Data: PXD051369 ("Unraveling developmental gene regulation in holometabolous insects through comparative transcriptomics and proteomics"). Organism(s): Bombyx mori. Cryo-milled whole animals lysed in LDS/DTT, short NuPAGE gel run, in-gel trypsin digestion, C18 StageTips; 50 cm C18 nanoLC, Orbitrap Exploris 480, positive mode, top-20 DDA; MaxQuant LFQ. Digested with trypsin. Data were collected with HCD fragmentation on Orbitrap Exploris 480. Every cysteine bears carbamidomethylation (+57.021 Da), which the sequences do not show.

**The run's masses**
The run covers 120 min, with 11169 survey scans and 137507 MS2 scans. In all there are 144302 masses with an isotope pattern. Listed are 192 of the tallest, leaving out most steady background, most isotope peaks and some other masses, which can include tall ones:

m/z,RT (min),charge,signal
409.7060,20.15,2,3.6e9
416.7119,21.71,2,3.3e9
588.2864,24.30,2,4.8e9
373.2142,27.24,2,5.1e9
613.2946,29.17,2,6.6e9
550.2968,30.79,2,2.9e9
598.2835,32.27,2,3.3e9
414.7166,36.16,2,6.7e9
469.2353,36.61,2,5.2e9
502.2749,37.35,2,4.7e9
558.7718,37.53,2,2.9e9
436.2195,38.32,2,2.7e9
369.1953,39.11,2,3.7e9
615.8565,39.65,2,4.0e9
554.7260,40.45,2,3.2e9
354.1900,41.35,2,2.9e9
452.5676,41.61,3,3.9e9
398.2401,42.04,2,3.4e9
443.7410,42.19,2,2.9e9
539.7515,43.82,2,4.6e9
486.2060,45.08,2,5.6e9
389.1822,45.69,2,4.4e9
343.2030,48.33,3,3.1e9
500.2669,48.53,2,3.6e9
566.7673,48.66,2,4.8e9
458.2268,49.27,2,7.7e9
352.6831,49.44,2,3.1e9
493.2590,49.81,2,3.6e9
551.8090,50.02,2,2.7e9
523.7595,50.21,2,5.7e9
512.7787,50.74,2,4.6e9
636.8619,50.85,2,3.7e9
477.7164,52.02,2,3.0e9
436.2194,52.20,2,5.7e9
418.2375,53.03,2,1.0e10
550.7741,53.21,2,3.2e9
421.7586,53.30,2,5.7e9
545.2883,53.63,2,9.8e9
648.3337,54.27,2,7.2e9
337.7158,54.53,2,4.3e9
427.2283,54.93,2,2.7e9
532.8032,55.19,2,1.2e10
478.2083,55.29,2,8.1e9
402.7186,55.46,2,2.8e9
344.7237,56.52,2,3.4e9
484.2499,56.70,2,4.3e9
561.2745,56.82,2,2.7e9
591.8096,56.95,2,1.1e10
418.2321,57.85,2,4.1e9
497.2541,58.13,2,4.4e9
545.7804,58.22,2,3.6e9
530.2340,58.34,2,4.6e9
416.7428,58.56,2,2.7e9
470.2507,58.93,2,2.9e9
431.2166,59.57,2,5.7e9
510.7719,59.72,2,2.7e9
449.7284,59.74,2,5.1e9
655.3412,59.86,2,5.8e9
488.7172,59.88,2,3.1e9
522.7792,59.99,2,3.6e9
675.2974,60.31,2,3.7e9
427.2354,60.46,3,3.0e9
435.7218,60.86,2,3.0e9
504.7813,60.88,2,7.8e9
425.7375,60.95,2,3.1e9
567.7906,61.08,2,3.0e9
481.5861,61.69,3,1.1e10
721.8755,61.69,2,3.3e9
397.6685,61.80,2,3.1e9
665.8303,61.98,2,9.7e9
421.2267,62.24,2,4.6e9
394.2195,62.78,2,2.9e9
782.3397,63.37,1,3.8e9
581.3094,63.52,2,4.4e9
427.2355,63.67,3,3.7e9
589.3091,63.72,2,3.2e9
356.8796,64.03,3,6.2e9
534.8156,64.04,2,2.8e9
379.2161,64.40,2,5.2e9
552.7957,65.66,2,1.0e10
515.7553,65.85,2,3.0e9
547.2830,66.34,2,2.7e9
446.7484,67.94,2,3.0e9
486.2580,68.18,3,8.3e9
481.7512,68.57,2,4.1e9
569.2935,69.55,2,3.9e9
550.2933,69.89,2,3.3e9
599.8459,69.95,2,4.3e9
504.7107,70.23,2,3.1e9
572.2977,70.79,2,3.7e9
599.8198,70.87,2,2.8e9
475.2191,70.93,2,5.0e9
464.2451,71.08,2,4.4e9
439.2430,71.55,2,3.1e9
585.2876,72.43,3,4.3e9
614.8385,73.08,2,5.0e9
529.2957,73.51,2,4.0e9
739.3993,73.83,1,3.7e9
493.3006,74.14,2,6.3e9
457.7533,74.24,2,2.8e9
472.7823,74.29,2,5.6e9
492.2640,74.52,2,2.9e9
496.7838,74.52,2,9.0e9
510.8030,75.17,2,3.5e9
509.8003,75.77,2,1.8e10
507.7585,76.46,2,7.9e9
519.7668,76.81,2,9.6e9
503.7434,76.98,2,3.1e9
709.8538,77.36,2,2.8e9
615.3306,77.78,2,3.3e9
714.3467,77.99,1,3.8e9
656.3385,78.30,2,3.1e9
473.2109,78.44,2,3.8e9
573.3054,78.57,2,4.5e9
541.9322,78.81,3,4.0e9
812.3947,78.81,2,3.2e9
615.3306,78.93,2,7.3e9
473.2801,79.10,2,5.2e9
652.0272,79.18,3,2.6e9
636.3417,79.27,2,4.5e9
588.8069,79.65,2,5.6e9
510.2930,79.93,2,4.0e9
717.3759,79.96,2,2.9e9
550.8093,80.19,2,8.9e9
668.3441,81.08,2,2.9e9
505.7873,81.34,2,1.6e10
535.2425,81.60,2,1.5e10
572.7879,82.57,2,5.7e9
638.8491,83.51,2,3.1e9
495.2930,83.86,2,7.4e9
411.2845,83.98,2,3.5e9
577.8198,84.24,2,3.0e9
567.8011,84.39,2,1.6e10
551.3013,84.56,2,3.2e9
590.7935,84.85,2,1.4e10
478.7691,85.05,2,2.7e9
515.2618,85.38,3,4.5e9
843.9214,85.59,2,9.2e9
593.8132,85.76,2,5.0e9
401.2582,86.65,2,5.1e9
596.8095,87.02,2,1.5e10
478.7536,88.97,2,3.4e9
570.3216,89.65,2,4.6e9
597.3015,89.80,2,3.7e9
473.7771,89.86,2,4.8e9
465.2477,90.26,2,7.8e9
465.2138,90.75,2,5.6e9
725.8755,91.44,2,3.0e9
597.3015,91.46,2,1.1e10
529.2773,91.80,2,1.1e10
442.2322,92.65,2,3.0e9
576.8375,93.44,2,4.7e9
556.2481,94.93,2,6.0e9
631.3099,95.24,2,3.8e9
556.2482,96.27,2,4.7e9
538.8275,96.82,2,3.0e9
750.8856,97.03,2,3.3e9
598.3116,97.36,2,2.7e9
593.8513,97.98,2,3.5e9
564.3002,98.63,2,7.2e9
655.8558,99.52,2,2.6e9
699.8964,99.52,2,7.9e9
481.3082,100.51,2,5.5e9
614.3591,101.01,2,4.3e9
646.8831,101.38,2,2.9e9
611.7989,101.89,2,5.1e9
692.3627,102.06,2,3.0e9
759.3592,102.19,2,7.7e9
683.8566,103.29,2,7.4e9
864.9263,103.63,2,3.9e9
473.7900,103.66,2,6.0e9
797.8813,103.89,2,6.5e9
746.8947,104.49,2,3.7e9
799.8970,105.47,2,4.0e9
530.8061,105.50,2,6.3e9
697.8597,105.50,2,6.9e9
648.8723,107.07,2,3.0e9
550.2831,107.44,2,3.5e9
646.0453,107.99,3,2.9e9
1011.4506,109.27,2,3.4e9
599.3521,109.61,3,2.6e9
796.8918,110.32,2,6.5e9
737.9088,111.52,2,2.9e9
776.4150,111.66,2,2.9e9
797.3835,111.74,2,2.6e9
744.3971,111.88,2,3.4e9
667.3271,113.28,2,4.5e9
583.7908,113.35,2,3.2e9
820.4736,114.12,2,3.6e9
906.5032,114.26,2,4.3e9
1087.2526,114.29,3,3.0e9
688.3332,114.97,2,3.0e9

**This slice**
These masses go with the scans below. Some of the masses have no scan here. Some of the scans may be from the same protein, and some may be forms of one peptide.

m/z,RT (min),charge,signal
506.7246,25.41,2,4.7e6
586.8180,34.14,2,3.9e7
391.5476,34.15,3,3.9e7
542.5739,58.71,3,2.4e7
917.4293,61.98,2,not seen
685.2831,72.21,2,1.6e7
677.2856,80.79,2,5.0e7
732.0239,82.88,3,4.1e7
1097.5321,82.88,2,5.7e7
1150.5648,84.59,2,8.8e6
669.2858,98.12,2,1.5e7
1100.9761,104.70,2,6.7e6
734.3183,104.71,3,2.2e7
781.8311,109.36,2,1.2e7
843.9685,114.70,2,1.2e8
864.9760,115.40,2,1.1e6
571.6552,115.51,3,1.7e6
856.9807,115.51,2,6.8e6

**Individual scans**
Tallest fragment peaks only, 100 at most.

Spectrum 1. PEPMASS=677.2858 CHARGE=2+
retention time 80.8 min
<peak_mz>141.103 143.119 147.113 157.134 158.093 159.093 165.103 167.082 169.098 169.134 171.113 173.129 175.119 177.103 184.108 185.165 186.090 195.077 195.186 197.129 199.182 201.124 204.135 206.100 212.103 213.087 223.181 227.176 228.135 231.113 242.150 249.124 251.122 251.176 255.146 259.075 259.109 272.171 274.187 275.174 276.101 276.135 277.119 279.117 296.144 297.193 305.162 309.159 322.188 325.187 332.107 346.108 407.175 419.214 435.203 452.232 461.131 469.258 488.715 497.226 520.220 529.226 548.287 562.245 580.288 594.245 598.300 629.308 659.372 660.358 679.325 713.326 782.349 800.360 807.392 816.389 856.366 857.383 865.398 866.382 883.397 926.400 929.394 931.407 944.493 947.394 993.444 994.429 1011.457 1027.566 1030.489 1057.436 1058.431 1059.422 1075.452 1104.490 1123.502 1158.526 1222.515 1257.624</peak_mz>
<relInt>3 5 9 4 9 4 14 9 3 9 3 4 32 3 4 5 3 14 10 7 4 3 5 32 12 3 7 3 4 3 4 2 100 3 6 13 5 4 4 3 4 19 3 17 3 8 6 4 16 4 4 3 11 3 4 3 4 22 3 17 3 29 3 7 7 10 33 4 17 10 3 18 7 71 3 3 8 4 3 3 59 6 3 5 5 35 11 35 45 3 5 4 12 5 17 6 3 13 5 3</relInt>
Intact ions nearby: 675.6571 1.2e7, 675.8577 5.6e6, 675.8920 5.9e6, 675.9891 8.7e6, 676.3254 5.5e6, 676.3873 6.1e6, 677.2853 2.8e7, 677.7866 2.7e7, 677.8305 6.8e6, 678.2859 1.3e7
Assignment: MFQM(+15.99)SDEFFR, confident, 99%
From: Angiotensin-converting enzyme (BmAcer, Q9NDS8)
What each peak is: 158.093: y1-NH3; 175.119: y1; 249.124: EF-CO internal; 251.122: a2; 259.109: EF-H2O internal; 276.101: QM(+15.99) internal; 276.135: FQ internal; 277.119: EF internal; 279.117: b2; 305.162: y2-NH3; 322.188: y2; 332.107: SDE internal; 407.175: b3; 452.232: y3-NH3; 469.258: y3; 529.226: y8-H2O++; 580.288: y4-H2O; 598.300: y4; 713.326: y5; 782.349: y6-H2O; 800.360: y6; 883.397: y7-CH4SO; 947.394: y7; 1011.457: y8-CH4SO; 1057.436: y8-H2O; 1058.431: y8-NH3; 1075.452: y8; 1158.526: y9-CH4SO; 1222.515: y9

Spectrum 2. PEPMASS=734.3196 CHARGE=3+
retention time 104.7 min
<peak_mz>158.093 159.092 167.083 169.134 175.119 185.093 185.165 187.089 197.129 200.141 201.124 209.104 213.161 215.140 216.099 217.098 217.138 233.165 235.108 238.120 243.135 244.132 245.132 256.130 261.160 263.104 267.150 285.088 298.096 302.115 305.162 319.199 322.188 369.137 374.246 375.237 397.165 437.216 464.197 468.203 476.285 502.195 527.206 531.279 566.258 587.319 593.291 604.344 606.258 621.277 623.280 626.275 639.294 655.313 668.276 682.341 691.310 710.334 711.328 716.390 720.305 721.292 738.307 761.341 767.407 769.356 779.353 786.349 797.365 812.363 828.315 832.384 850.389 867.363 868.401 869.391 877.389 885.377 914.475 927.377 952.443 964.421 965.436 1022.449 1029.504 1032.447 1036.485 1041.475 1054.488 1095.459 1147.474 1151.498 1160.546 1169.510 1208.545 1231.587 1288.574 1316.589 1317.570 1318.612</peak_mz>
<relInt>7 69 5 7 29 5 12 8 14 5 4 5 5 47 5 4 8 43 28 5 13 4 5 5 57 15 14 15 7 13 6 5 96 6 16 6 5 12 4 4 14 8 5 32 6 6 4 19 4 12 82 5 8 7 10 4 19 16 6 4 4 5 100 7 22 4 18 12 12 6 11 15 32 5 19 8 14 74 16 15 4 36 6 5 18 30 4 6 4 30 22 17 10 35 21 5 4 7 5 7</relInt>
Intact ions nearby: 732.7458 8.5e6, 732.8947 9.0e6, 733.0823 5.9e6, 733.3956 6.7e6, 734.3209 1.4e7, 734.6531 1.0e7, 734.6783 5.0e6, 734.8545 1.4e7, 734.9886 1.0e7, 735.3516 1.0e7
Assignment: EIVCHASAWDFFDGEDFR, confident, 99%
From: Angiotensin-converting enzyme (BmAcer, Q9NDS8)
What each peak is: 158.093: y1-NH3; 159.092: W immonium; 175.119: y1; 185.165: IV-CO internal; 209.104: HA internal; 213.161: IV internal; 215.140: a2; 235.108: DF-CO internal; 243.135: b2; 263.104: DF internal; 298.096: CH internal; 302.115: WD internal; 305.162: y2-NH3; 322.188: y2; 369.137: CHA internal; 397.165: VCH internal; 437.216: y3; 468.203: VCHA internal; 566.258: y4; 606.258: y5-NH3; 623.280: y5; 639.294: b5; 682.341: a6; 710.334: b6; 720.305: y6-H2O; 738.307: y6; 779.353: b7-H2O; 797.365: b7; 850.389: b8-H2O; 867.363: y7-H2O; 868.401: b8; 885.377: y7; 1032.447: y8; 1054.488: b9; 1147.474: y9; 1151.498: b10-H2O; 1169.510: b10; 1316.589: b11
Likely interfering peptide: LFLMSWCPDTAK [z=2] - 261.160: b2; 319.199: y3; 374.246: b3; 531.279: y5; 691.310: y6; 877.389: y7; 964.421: y8; 1095.459: y9; 1208.545: y10

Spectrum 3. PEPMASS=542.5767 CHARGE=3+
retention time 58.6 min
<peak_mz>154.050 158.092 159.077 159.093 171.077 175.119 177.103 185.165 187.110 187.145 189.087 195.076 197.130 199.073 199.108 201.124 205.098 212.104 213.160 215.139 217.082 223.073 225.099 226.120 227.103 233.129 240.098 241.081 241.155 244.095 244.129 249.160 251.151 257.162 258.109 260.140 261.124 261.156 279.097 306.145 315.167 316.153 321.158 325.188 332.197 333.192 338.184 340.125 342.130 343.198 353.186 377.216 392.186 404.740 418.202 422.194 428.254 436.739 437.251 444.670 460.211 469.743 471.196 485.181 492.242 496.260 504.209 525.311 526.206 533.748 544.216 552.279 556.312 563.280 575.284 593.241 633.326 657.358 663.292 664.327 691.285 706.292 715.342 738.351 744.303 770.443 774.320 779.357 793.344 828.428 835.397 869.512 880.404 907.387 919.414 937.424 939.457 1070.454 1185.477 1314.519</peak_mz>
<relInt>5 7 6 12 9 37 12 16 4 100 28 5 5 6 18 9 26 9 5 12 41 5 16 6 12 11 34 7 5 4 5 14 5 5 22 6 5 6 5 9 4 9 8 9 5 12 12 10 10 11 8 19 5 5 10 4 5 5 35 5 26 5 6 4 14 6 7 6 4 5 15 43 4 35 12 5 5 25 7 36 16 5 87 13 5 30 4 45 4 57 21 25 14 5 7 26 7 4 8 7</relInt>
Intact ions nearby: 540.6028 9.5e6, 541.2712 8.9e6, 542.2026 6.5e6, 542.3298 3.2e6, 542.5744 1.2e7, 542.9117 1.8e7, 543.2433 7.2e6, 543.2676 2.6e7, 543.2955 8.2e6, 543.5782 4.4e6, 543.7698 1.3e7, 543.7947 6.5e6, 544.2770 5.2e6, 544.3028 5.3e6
Assignment: TLPEDYNCHYWK, probable, 90%
From: Angiotensin-converting enzyme (BmAcer, Q9NDS8)
What each peak is: 159.093: W immonium; 187.145: a2; 197.130: b2-H2O; 215.139: b2; 333.192: y2; 471.196: y10+++; 496.260: y3; 593.241: y8++; 706.292: y10++; 793.344: y5; 907.387: y6; 1070.454: y7; 1185.477: y8; 1314.519: y9

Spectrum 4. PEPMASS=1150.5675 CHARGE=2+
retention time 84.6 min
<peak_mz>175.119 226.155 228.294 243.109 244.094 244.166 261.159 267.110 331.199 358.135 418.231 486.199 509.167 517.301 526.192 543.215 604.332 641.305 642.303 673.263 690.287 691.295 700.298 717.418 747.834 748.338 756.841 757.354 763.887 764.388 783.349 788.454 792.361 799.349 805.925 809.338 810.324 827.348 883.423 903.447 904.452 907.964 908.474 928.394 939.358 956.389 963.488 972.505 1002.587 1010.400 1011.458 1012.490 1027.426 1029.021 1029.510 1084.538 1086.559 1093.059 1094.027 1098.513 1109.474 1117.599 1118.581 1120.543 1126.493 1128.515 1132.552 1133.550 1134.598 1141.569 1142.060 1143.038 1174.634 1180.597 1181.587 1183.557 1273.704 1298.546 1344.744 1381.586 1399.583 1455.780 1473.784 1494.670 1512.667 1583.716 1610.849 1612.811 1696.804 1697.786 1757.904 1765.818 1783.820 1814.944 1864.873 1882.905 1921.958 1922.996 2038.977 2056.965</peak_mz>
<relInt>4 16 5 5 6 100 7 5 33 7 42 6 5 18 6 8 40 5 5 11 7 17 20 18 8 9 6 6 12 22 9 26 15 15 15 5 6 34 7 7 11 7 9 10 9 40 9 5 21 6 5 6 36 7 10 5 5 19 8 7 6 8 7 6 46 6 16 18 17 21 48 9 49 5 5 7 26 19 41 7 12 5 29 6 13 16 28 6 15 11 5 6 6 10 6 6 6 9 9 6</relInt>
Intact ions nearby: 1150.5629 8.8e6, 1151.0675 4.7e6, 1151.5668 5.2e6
Assignment: DGANQGFHEAVGDTIALSVSSPK, confident, 99%
From: Angiotensin-converting enzyme (BmAcer, Q9NDS8)
What each peak is: 226.155: y2-H2O; 243.109: NQ internal; 244.094: b3; 244.166: y2; 267.110: HE internal; 331.199: y3; 358.135: b4; 418.231: y4; 486.199: b5; 517.301: y5; 526.192: b6-NH3; 543.215: b6; 604.332: y6; 673.263: b7-NH3; 690.287: b7; 691.295: b14-H2O++; 700.298: b14++; 717.418: y7; 747.834: b15-H2O++; 748.338: b15-H2O++ iso1; 756.841: b15++; 783.349: b16-H2O++; 788.454: y8; 792.361: b16++; 799.349: a8; 805.925: y16++; 809.338: b8-H2O; 810.324: b8-NH3; 827.348: b8; 883.423: b18-H2O++; 907.964: y18++; 908.474: y18++ iso1; 928.394: a9; 939.358: b9-NH3; 956.389: b9; 963.488: y19-NH3++; 1002.587: y10; 1010.400: b10-NH3; 1027.426: b10; 1029.021: y20++; 1084.538: y22-NH3++; 1093.059: y22++; 1109.474: b11-NH3; 1126.493: b11; 1141.569: p-H2O++; 1142.060: p-NH3++; 1174.634: y12; 1273.704: y13; 1298.546: b13; 1344.744: y14; 1381.586: b14-H2O; 1399.583: b14; 1455.780: y15-H2O; 1473.784: y15; 1494.670: b15-H2O; 1512.667: b15; 1583.716: b16; 1610.849: y16; 1696.804: b17; 1757.904: y17; 1765.818: b18-H2O; 1783.820: b18; 1814.944: y18; 1864.873: b19-H2O; 1882.905: b19; 2056.965: b21

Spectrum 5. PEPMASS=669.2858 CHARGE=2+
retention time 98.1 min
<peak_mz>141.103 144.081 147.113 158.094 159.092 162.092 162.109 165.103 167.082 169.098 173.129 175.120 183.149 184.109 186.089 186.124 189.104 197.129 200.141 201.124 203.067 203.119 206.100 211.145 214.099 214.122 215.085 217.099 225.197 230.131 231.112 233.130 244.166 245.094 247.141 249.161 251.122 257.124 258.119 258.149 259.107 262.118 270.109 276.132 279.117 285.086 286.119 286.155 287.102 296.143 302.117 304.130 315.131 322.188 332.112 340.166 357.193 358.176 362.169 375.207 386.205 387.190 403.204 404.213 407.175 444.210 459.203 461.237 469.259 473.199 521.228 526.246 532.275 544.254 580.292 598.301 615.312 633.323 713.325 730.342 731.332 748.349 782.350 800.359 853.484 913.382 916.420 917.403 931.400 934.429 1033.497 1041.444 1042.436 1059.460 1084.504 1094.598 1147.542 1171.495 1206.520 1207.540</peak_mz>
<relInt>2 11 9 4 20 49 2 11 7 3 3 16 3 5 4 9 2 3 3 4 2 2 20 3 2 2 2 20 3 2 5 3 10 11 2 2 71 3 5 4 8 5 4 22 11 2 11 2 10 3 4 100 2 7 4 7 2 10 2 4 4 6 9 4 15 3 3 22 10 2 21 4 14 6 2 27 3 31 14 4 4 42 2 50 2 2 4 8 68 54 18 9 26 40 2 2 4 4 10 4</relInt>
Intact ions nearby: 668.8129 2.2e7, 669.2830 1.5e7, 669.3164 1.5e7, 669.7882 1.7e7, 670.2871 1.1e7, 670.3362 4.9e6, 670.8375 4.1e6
Relative to scan 1, the neutral mass is about 16.00 Da lighter. Shared peaks include that scan's b2, b3, y1, y2, y3, y4, y5 and y6. Shifted by that mass: that scan's y7 to 931.400, y8 to 1059.460, y9 to 1206.520.
Assignment: MFQMSDEFFR, confident, 99%
From: Angiotensin-converting enzyme (BmAcer, Q9NDS8)
What each peak is: 158.094: y1-NH3; 175.120: y1; 251.122: a2; 279.117: b2; 322.188: y2; 332.112: SDE internal; 407.175: b3; 469.259: y3; 521.228: y8-H2O++; 580.292: y4-H2O; 598.301: y4; 713.325: y5; 782.350: y6-H2O; 800.359: y6; 913.382: y7-H2O; 931.400: y7; 1041.444: y8-H2O; 1042.436: y8-NH3; 1059.460: y8; 1206.520: y9

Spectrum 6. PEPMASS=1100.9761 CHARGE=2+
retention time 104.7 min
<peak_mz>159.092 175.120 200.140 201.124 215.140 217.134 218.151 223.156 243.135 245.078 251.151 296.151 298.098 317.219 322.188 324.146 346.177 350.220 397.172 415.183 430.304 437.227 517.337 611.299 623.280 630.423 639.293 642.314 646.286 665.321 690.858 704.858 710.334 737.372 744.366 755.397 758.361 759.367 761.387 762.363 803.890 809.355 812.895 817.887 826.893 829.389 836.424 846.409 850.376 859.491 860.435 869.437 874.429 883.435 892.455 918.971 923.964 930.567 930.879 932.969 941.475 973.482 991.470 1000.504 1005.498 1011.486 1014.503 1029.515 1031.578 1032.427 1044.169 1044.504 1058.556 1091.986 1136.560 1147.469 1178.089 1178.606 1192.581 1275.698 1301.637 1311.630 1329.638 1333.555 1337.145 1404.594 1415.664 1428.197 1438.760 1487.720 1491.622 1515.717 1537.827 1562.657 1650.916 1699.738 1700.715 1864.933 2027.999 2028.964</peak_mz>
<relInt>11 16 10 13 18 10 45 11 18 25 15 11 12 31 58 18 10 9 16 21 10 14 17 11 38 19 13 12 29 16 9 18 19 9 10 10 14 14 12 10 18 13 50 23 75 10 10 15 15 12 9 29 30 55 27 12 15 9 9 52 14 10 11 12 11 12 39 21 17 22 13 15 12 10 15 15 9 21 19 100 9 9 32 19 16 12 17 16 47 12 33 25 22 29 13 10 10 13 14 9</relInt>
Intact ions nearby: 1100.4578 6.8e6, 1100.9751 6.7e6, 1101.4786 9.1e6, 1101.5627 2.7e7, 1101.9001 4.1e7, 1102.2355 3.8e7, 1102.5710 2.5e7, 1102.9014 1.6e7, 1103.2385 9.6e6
The same neutral mass as scan 2, in a different charge state and at about the same time. Recurring here: scan 2's b2, b5, b6, y1, y2, y5 and y9.
Assignment: EIVCHASAWDFFDGEDFR, confident, 99%
From: Angiotensin-converting enzyme (BmAcer, Q9NDS8)
What each peak is: 159.092: W immonium; 175.120: y1; 215.140: a2; 243.135: b2; 322.188: y2; 611.299: a5; 623.280: y5; 639.293: b5; 710.334: b6; 809.355: b14-H2O++; 1147.469: y9; 1333.555: y10; 1404.594: y11; 1491.622: y12; 1562.657: y13; 1699.738: y14
Likely interfering peptide: EDIGINLHHYHWHLVYPFTANDLSIVAK [z=3] - 218.151: y2; 245.078: b2; 317.219: y3; 415.183: b4; 430.304: y4; 517.337: y5; 630.423: y6; 642.314: b6; 755.397: b7; 859.491: y8; 892.455: b8; 1029.515: b9; 1031.578: y10; 1192.581: b10; 1275.698: y12; 1329.638: b11; 1438.760: y13; 1515.717: b12; 1537.827: y14; 1650.916: y15; 1864.933: b15; 2027.999: b16

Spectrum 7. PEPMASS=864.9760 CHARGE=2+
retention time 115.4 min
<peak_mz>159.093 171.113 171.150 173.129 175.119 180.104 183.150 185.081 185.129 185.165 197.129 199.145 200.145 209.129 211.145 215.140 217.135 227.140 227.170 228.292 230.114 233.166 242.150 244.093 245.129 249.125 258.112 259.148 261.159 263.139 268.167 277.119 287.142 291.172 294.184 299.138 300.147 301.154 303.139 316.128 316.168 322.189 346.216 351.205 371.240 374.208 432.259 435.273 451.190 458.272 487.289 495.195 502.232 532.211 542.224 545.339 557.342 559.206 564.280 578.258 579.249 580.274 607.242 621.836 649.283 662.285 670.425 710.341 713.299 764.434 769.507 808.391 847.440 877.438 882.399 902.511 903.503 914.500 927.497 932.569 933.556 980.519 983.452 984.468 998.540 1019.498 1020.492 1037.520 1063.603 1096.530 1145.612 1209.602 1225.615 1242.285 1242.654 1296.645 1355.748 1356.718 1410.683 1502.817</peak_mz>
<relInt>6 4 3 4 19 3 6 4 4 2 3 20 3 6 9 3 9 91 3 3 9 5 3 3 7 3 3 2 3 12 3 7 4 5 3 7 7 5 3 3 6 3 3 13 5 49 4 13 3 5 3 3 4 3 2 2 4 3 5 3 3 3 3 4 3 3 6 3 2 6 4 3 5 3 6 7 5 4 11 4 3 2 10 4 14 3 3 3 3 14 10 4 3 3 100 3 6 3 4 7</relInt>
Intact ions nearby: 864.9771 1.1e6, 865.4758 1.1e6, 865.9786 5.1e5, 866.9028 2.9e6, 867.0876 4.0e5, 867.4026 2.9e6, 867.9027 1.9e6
Assignment: (+42.01)-IAFLPFAYTLDLFR, probable, 85%
From: Angiotensin-converting enzyme (BmAcer, Q9NDS8)
What each peak is: 175.119: y1; 183.150: LP-CO internal; 197.129: TL-H2O internal; 199.145: a2; 200.145: a2 iso1; 209.129: b2-H2O; 211.145: LP internal; 215.140: TL internal; 217.135: PF-CO internal; 227.140: b2; 233.166: FL-CO internal; 245.129: PF internal; 261.159: FL internal; 316.168: PFA internal; 322.189: y2; 346.216: a3; 374.208: b3; 435.273: y3; 487.289: b4; 621.836: y10++; 764.434: y6; 927.497: y7; 980.519: y8-H2O; 998.540: y8; 1145.612: y9; 1225.615: y10-NH3; 1242.654: y10; 1355.748: y11; 1502.817: y12

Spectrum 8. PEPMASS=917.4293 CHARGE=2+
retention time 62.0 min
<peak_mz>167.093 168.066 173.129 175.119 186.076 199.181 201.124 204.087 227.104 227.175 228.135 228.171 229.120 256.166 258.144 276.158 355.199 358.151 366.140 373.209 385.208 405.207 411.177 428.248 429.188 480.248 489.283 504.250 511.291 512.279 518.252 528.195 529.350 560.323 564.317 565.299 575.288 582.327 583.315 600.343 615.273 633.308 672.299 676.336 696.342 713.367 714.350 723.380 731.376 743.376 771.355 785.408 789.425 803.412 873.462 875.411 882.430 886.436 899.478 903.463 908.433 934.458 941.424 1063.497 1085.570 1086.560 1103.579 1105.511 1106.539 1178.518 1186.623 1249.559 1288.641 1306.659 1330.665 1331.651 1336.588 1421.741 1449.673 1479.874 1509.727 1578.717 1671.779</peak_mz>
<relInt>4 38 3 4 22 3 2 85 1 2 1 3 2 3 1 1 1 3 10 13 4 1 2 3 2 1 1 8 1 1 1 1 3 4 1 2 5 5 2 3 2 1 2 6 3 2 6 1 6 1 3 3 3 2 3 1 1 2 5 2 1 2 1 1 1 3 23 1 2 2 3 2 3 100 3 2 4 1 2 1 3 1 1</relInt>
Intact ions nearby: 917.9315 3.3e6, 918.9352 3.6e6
Assignment: SLN(+730.26)LTAMPEK, probable, 90%
From: Angiotensin-converting enzyme (BmAcer, Q9NDS8)
What each peak is: 168.066: HexNAc-2H2O oxonium; 173.129: a2; 186.076: HexNAc-H2O oxonium; 201.124: b2; 204.087: HexNAc oxonium; 227.104: PE internal; 228.135: LN internal; 258.144: y2-H2O; 276.158: y2; 355.199: y3-H2O; 366.140: HexHexNAc oxonium; 373.209: y3; 428.248: b4; 504.250: y4; 511.291: b5-H2O; 528.195: Hex2HexNAc oxonium; 575.288: y5; 582.327: b6-H2O; 583.315: b6-NH3; 600.343: b6; 676.336: y6; 713.367: b7-H2O; 714.350: b7-NH3; 731.376: b7; 789.425: y7; 886.436: y8-NH3; 903.463: y8; 1103.579: Y0; 1306.659: Y1; 1509.727: Y2; 1671.779: Y3

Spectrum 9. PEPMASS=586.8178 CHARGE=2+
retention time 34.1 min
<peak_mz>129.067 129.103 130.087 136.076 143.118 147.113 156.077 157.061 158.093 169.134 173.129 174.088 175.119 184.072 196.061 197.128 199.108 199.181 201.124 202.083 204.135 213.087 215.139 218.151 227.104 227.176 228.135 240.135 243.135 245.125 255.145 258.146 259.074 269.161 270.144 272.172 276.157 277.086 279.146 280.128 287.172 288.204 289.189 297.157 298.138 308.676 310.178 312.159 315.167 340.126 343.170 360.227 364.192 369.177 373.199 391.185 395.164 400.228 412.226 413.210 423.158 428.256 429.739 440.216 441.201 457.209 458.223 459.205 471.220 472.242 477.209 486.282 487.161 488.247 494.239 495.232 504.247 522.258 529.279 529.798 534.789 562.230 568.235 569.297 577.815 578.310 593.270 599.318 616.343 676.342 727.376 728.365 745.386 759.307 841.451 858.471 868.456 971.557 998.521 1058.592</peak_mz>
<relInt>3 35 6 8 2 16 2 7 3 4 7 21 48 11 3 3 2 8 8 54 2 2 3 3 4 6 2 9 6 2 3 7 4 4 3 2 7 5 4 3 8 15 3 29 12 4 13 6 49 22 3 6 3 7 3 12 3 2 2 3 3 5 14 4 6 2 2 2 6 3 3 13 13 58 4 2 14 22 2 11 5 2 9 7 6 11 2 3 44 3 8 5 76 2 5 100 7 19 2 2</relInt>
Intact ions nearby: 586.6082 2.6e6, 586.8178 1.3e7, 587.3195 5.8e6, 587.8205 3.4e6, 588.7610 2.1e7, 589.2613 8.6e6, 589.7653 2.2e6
Assignment: NSIIEKPTDR, confident, 99%
From: Angiotensin-converting enzyme (BmAcer, Q9NDS8)
What each peak is: 158.093: y1-NH3; 173.129: SI-CO internal; 174.088: a2; 175.119: y1; 184.072: b2-H2O; 199.108: PT internal; 199.181: II-CO internal; 201.124: SI internal; 202.083: b2; 215.139: IE-CO internal; 227.176: II internal; 240.135: EK-H2O internal; 243.135: IE internal; 258.146: EK internal; 287.172: a3; 297.157: b3-H2O; 298.138: b3-NH3; 308.676: y5++; 315.167: b3; 364.192: y6-H2O++; 373.199: y6++; 428.256: b4; 429.739: y7++; 471.220: y4-NH3; 486.282: y8++; 488.247: y4; 529.798: y9++; 577.815: p-H2O++; 578.310: p-NH3++; 599.318: y5-NH3; 616.343: y5; 727.376: y6-H2O; 728.365: y6-NH3; 745.386: y6; 841.451: y7-NH3; 858.471: y7; 971.557: y8; 998.521: b9; 1058.592: y9

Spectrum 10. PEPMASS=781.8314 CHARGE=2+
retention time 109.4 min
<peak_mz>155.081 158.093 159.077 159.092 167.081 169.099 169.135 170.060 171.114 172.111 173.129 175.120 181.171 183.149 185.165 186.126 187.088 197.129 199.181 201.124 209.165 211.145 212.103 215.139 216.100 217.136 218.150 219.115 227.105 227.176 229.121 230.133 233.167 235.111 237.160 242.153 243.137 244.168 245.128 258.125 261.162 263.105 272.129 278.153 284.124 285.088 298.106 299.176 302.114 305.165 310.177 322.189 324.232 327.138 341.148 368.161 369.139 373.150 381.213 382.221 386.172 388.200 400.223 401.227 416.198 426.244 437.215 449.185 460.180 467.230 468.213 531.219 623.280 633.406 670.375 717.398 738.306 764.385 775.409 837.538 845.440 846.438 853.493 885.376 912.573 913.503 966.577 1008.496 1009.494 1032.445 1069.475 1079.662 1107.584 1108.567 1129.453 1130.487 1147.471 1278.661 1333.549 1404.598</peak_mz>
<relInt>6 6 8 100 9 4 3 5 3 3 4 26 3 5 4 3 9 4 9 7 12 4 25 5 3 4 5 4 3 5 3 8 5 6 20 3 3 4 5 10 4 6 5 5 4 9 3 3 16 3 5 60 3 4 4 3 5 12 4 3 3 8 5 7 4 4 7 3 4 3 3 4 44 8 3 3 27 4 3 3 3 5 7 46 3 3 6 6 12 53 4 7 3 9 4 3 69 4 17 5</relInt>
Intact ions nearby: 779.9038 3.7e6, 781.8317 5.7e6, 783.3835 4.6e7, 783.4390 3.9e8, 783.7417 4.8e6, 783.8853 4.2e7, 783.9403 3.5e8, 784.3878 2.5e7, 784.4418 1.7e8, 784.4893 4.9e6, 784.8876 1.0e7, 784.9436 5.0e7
Against scan 2, the neutral mass is about 638.29 Da lighter. Recurring here: that scan's y1, y2, y3, y5, y6, y7, y8 and y9. Moved by the same mass: scan 2's b7 to 159.077 (b2 here), b9 to 416.198 (b4 here), b10 to 531.219 (b5 here).
Assignment: ASAWDFFDGEDFR, confident, 99%
From: Angiotensin-converting enzyme (BmAcer, Q9NDS8)
What each peak is: 158.093: y1-NH3; 159.077: b2; 159.092: W immonium; 175.120: y1; 212.103: b3-H2O; 258.125: AW internal; 263.105: DF internal; 302.114: WD internal; 305.165: y2-NH3; 322.189: y2; 373.150: AWD internal; 388.200: a4; 416.198: b4; 437.215: y3; 449.185: WDF internal; 460.180: SAWD internal; 531.219: b5; 623.280: y5; 738.306: y6; 885.376: y7; 1032.445: y8; 1129.453: y9-H2O; 1147.471: y9; 1333.549: y10; 1404.598: y11

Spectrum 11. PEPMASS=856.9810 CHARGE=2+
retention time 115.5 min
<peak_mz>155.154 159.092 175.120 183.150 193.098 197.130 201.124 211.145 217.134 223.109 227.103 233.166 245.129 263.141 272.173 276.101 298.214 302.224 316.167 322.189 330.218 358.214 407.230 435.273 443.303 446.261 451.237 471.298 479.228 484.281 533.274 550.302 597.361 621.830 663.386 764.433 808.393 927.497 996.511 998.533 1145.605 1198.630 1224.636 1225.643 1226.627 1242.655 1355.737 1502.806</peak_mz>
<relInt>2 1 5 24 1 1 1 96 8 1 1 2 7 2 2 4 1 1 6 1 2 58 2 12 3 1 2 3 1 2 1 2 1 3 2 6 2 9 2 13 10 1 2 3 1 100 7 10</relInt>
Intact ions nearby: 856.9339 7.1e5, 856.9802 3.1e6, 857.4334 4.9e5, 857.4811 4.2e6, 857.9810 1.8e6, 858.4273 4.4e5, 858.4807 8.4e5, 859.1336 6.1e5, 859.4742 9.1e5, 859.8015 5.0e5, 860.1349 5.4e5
Relative to scan 7, the neutral mass is about 15.99 Da lighter. Shared peaks include that scan's y6, y7, y8, y9, y10, y10++, y11 and y12. Moved by the same mass: scan 7's b2 to 211.145, b3 to 358.214, b4 to 471.298.
Assignment: (+26.02)-IAFLPFAYTLDLFR, probable, 85%
From: Angiotensin-converting enzyme (BmAcer, Q9NDS8)
What each peak is: 175.120: y1; 183.150: a2; 211.145: b2; 217.134: PF-CO internal; 245.129: PF internal; 316.167: PFA internal; 322.189: y2; 330.218: a3; 358.214: b3; 435.273: y3; 443.303: a4; 471.298: b4; 479.228: PFAY internal; 533.274: y4-NH3; 550.302: y4; 621.830: y10++; 663.386: y5; 764.433: y6; 927.497: y7; 998.533: y8; 1145.605: y9; 1224.636: y10-H2O; 1242.655: y10; 1355.737: y11; 1502.806: y12

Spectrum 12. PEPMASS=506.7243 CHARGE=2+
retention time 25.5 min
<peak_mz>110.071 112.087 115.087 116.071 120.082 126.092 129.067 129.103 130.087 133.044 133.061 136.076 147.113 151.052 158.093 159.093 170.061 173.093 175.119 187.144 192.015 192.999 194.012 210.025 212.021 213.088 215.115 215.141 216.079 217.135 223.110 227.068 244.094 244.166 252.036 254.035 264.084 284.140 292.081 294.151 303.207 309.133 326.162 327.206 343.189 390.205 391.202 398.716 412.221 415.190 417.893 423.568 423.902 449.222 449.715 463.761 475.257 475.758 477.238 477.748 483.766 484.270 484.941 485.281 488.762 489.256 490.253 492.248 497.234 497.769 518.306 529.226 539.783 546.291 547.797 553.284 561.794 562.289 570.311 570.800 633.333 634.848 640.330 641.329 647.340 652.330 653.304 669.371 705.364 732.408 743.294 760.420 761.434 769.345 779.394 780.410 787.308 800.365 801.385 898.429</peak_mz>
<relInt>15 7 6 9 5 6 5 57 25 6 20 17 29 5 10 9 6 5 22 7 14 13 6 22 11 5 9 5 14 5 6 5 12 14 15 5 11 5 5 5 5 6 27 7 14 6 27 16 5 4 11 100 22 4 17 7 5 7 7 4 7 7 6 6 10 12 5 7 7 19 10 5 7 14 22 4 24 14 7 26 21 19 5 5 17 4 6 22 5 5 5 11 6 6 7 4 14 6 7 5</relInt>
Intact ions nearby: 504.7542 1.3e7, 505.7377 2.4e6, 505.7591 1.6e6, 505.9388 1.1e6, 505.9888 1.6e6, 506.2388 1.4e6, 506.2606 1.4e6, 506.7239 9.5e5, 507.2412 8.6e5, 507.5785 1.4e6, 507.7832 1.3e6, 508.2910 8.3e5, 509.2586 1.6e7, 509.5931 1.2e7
Assignment: DQNYTPM(+15.99)K, probable, 90%
From: Angiotensin-converting enzyme (BmAcer, Q9NDS8)
What each peak is: 129.103: y1-H2O; 130.087: y1-NH3; 136.076: Y immonium; 147.113: y1; 227.068: b2-NH3; 244.094: b2; 294.151: y2; 327.206: y3-CH4SO; 391.202: y3; 492.248: y4; 769.345: y6

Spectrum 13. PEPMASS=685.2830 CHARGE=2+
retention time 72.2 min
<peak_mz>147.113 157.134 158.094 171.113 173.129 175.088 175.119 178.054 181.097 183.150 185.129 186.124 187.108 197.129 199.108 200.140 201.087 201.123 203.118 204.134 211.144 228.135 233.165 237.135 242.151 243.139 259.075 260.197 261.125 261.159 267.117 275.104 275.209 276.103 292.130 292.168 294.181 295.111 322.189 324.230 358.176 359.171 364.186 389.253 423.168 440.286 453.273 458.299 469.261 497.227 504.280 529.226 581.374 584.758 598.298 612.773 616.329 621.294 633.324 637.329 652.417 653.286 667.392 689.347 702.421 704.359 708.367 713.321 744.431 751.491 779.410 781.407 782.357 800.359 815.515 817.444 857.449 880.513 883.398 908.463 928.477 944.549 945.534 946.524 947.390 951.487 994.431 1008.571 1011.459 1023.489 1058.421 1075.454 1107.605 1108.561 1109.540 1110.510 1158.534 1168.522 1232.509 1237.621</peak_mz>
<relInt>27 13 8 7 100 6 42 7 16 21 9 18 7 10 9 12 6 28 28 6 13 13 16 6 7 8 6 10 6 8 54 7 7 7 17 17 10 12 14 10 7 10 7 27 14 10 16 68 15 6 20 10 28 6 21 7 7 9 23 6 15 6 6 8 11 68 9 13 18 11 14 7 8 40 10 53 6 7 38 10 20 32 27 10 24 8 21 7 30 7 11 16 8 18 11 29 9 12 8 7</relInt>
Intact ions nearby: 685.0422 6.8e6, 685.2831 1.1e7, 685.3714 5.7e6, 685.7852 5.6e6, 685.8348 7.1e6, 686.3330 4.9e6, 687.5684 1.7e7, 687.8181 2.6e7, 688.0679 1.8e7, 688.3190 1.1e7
Against scan 1, the neutral mass is about 15.99 Da heavier. The peaks in common include that scan's y1, y2, y3, y4, y5, y6, y7 and y8. Shifted by that mass: scan 1's b2 to 295.111, b3 to 423.168.
Assignment: M(+15.99)FQM(+15.99)SDEFFR, confident, 99%
From: Angiotensin-converting enzyme (BmAcer, Q9NDS8)
What each peak is: 158.094: y1-NH3; 175.119: y1; 267.117: a2; 295.111: b2; 322.189: y2; 359.171: b3-CH4SO; 423.168: b3; 469.261: y3; 529.226: y8-H2O++; 598.298: y4; 653.286: p-CH4SO++; 713.321: y5; 782.357: y6-H2O; 800.359: y6; 883.398: y7-CH4SO; 947.390: y7; 1011.459: y8-CH4SO; 1058.421: y8-NH3; 1075.454: y8
Likely interfering peptide: SIYKPILEYQLAEDGGKK [z=3] - 147.113: y1; 201.123: b2; 275.209: y2; 364.186: b3; 389.253: y4; 504.280: y5; 633.324: y6; 702.421: b6; 704.359: y7; 817.444: y8; 944.549: b8; 1107.605: b9; 1108.561: y10

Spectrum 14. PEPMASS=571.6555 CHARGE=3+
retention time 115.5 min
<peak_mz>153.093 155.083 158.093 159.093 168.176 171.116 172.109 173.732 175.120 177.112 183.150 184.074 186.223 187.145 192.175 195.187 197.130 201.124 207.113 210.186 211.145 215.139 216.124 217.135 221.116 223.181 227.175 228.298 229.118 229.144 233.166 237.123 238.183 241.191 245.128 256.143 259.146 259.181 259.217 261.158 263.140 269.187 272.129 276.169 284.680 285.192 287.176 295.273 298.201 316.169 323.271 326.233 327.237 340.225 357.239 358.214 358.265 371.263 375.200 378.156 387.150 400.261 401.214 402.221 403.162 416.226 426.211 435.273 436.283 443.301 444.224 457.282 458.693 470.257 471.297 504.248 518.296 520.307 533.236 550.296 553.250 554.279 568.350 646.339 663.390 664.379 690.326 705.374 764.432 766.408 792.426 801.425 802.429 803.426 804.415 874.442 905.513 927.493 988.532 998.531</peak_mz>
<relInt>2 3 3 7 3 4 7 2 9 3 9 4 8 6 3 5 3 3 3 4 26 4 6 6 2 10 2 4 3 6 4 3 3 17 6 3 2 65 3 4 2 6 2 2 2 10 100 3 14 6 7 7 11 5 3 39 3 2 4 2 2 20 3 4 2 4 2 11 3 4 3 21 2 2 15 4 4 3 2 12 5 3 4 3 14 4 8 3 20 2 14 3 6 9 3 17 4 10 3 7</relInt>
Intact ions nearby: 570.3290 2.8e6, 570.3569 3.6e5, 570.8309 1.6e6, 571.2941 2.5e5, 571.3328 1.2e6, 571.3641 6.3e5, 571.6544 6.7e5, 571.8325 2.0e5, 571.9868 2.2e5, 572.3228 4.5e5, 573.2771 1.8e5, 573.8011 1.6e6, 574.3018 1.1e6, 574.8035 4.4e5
Same neutral mass as scan 11, in a different charge state and at about the same time. Recurring here: that scan's b4, y1, y3, y4, y5, y6, y7 and y8.
Assignment: (+26.02)-IAFLPFAYTLDLFR, probable, 90%
From: Angiotensin-converting enzyme (BmAcer, Q9NDS8)
What each peak is: 158.093: y1-NH3; 175.120: y1; 183.150: a2; 211.145: b2; 316.169: PFA internal; 358.214: b3; 435.273: y3; 443.301: a4; 471.297: b4; 550.296: y4; 568.350: b5; 663.390: y5; 764.432: y6; 927.493: y7; 998.531: y8

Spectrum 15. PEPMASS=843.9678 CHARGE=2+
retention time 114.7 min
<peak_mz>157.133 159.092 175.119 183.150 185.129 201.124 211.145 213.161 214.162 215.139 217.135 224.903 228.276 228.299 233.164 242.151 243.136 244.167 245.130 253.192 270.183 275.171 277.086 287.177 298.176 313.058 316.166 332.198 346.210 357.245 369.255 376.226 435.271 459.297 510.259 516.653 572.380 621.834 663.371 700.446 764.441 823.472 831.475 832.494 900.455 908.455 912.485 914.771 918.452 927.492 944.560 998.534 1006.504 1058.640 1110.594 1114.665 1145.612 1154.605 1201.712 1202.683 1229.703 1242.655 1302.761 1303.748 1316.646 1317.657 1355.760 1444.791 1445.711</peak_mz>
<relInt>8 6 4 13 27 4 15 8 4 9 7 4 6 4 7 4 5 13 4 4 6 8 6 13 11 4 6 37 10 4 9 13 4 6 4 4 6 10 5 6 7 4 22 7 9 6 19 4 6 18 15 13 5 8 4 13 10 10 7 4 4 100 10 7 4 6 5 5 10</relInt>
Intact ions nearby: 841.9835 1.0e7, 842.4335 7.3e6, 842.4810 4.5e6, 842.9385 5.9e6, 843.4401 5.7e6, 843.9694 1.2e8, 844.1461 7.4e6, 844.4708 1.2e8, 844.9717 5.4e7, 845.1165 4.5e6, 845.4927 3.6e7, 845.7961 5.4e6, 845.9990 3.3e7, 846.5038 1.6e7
Relative to scan 14, the neutral mass is about 26.02 Da lighter. Recurring here: scan 14's y1, y3, y6, y7 and y8. Shifted by that mass: that scan's b3 to 332.198.
Assignment: IAFLPFAYTLDLFR, confident, 99%
From: Angiotensin-converting enzyme (BmAcer, Q9NDS8)
What each peak is: 157.133: a2; 175.119: y1; 185.129: b2; 316.166: PFA internal; 332.198: b3; 435.271: y3; 621.834: y10++; 663.371: y5; 764.441: y6; 927.492: y7; 998.534: y8; 1145.612: y9; 1242.655: y10; 1355.760: y11

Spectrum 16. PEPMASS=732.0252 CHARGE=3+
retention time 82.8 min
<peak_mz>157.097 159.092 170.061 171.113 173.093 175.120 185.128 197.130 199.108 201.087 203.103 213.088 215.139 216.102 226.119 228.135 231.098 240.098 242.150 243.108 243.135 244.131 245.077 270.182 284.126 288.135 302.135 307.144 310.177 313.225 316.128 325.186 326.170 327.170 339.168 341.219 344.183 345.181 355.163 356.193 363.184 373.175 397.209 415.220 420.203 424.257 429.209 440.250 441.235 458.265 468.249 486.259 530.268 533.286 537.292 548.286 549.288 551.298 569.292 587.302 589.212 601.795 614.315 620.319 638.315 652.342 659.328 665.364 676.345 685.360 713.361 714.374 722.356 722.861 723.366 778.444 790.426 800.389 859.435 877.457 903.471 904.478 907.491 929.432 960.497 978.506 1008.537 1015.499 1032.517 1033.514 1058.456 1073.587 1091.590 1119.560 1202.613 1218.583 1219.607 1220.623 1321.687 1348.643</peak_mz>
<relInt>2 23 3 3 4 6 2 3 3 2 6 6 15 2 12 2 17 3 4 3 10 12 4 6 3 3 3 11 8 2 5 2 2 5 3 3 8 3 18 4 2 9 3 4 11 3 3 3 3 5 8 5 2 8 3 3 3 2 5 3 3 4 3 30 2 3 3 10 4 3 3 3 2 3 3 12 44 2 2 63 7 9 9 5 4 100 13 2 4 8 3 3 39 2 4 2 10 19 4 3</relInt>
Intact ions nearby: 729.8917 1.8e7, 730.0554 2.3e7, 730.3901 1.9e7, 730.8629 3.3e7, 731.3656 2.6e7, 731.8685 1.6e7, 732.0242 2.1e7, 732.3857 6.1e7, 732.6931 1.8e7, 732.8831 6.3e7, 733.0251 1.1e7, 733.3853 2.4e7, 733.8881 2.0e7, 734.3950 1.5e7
Assignment: VGLATGDAEDEQTEINQLYK, probable, 90%
From: Angiotensin-converting enzyme (BmAcer, Q9NDS8)
What each peak is: 157.097: b2; 270.182: b3; 310.177: y2; 313.225: a4; 341.219: b4; 424.257: b5-H2O; 614.315: b7; 665.364: y5; 685.360: b8; 778.444: y6; 907.491: y7; 929.432: b10; 1008.537: y8; 1058.456: b11; 1119.560: y9-NH3
Likely interfering peptide: AATELTSGISLGGMR [z=2] - 175.120: y1; 244.131: b3; 363.184: y3; 373.175: b4; 420.203: y4; 486.259: b5; 533.286: y5; 587.302: b6; 620.319: y6; 790.426: y8; 877.457: y9; 978.506: y10; 1091.590: y11; 1321.687: y13

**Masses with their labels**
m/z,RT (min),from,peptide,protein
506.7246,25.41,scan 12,DQNYTPM(+15.99)K,BmAcer
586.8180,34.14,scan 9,NSIIEKPTDR,BmAcer
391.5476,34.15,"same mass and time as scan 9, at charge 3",NSIIEKPTDR,BmAcer
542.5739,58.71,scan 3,TLPEDYNCHYWK,BmAcer
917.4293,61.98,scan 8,SLN(+730.26)LTAMPEK,BmAcer
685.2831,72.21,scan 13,M(+15.99)FQM(+15.99)SDEFFR,BmAcer
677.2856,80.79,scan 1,MFQM(+15.99)SDEFFR,BmAcer
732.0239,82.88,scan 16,VGLATGDAEDEQTEINQLYK,BmAcer
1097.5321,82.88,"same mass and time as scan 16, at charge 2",VGLATGDAEDEQTEINQLYK,BmAcer
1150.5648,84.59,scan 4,DGANQGFHEAVGDTIALSVSSPK,BmAcer
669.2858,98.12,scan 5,MFQMSDEFFR,BmAcer
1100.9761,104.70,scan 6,EIVCHASAWDFFDGEDFR,BmAcer
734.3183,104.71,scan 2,EIVCHASAWDFFDGEDFR,BmAcer
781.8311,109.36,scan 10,ASAWDFFDGEDFR,BmAcer
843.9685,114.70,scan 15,IAFLPFAYTLDLFR,BmAcer
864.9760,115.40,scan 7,(+42.01)-IAFLPFAYTLDLFR,BmAcer
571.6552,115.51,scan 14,(+26.02)-IAFLPFAYTLDLFR,BmAcer
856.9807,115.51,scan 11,(+26.02)-IAFLPFAYTLDLFR,BmAcer

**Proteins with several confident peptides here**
- Scans 1, 2, 3, 4, 5, 6, 7, 8, 9, 10, 11, 12, 13, 14, 15 and 16: 10 peptides of Angiotensin-converting enzyme (BmAcer, Q9NDS8). These scans cover residues 302-329, 333-360, 397-419, 424-443, 449-462 and 470-481 of its 648 residues.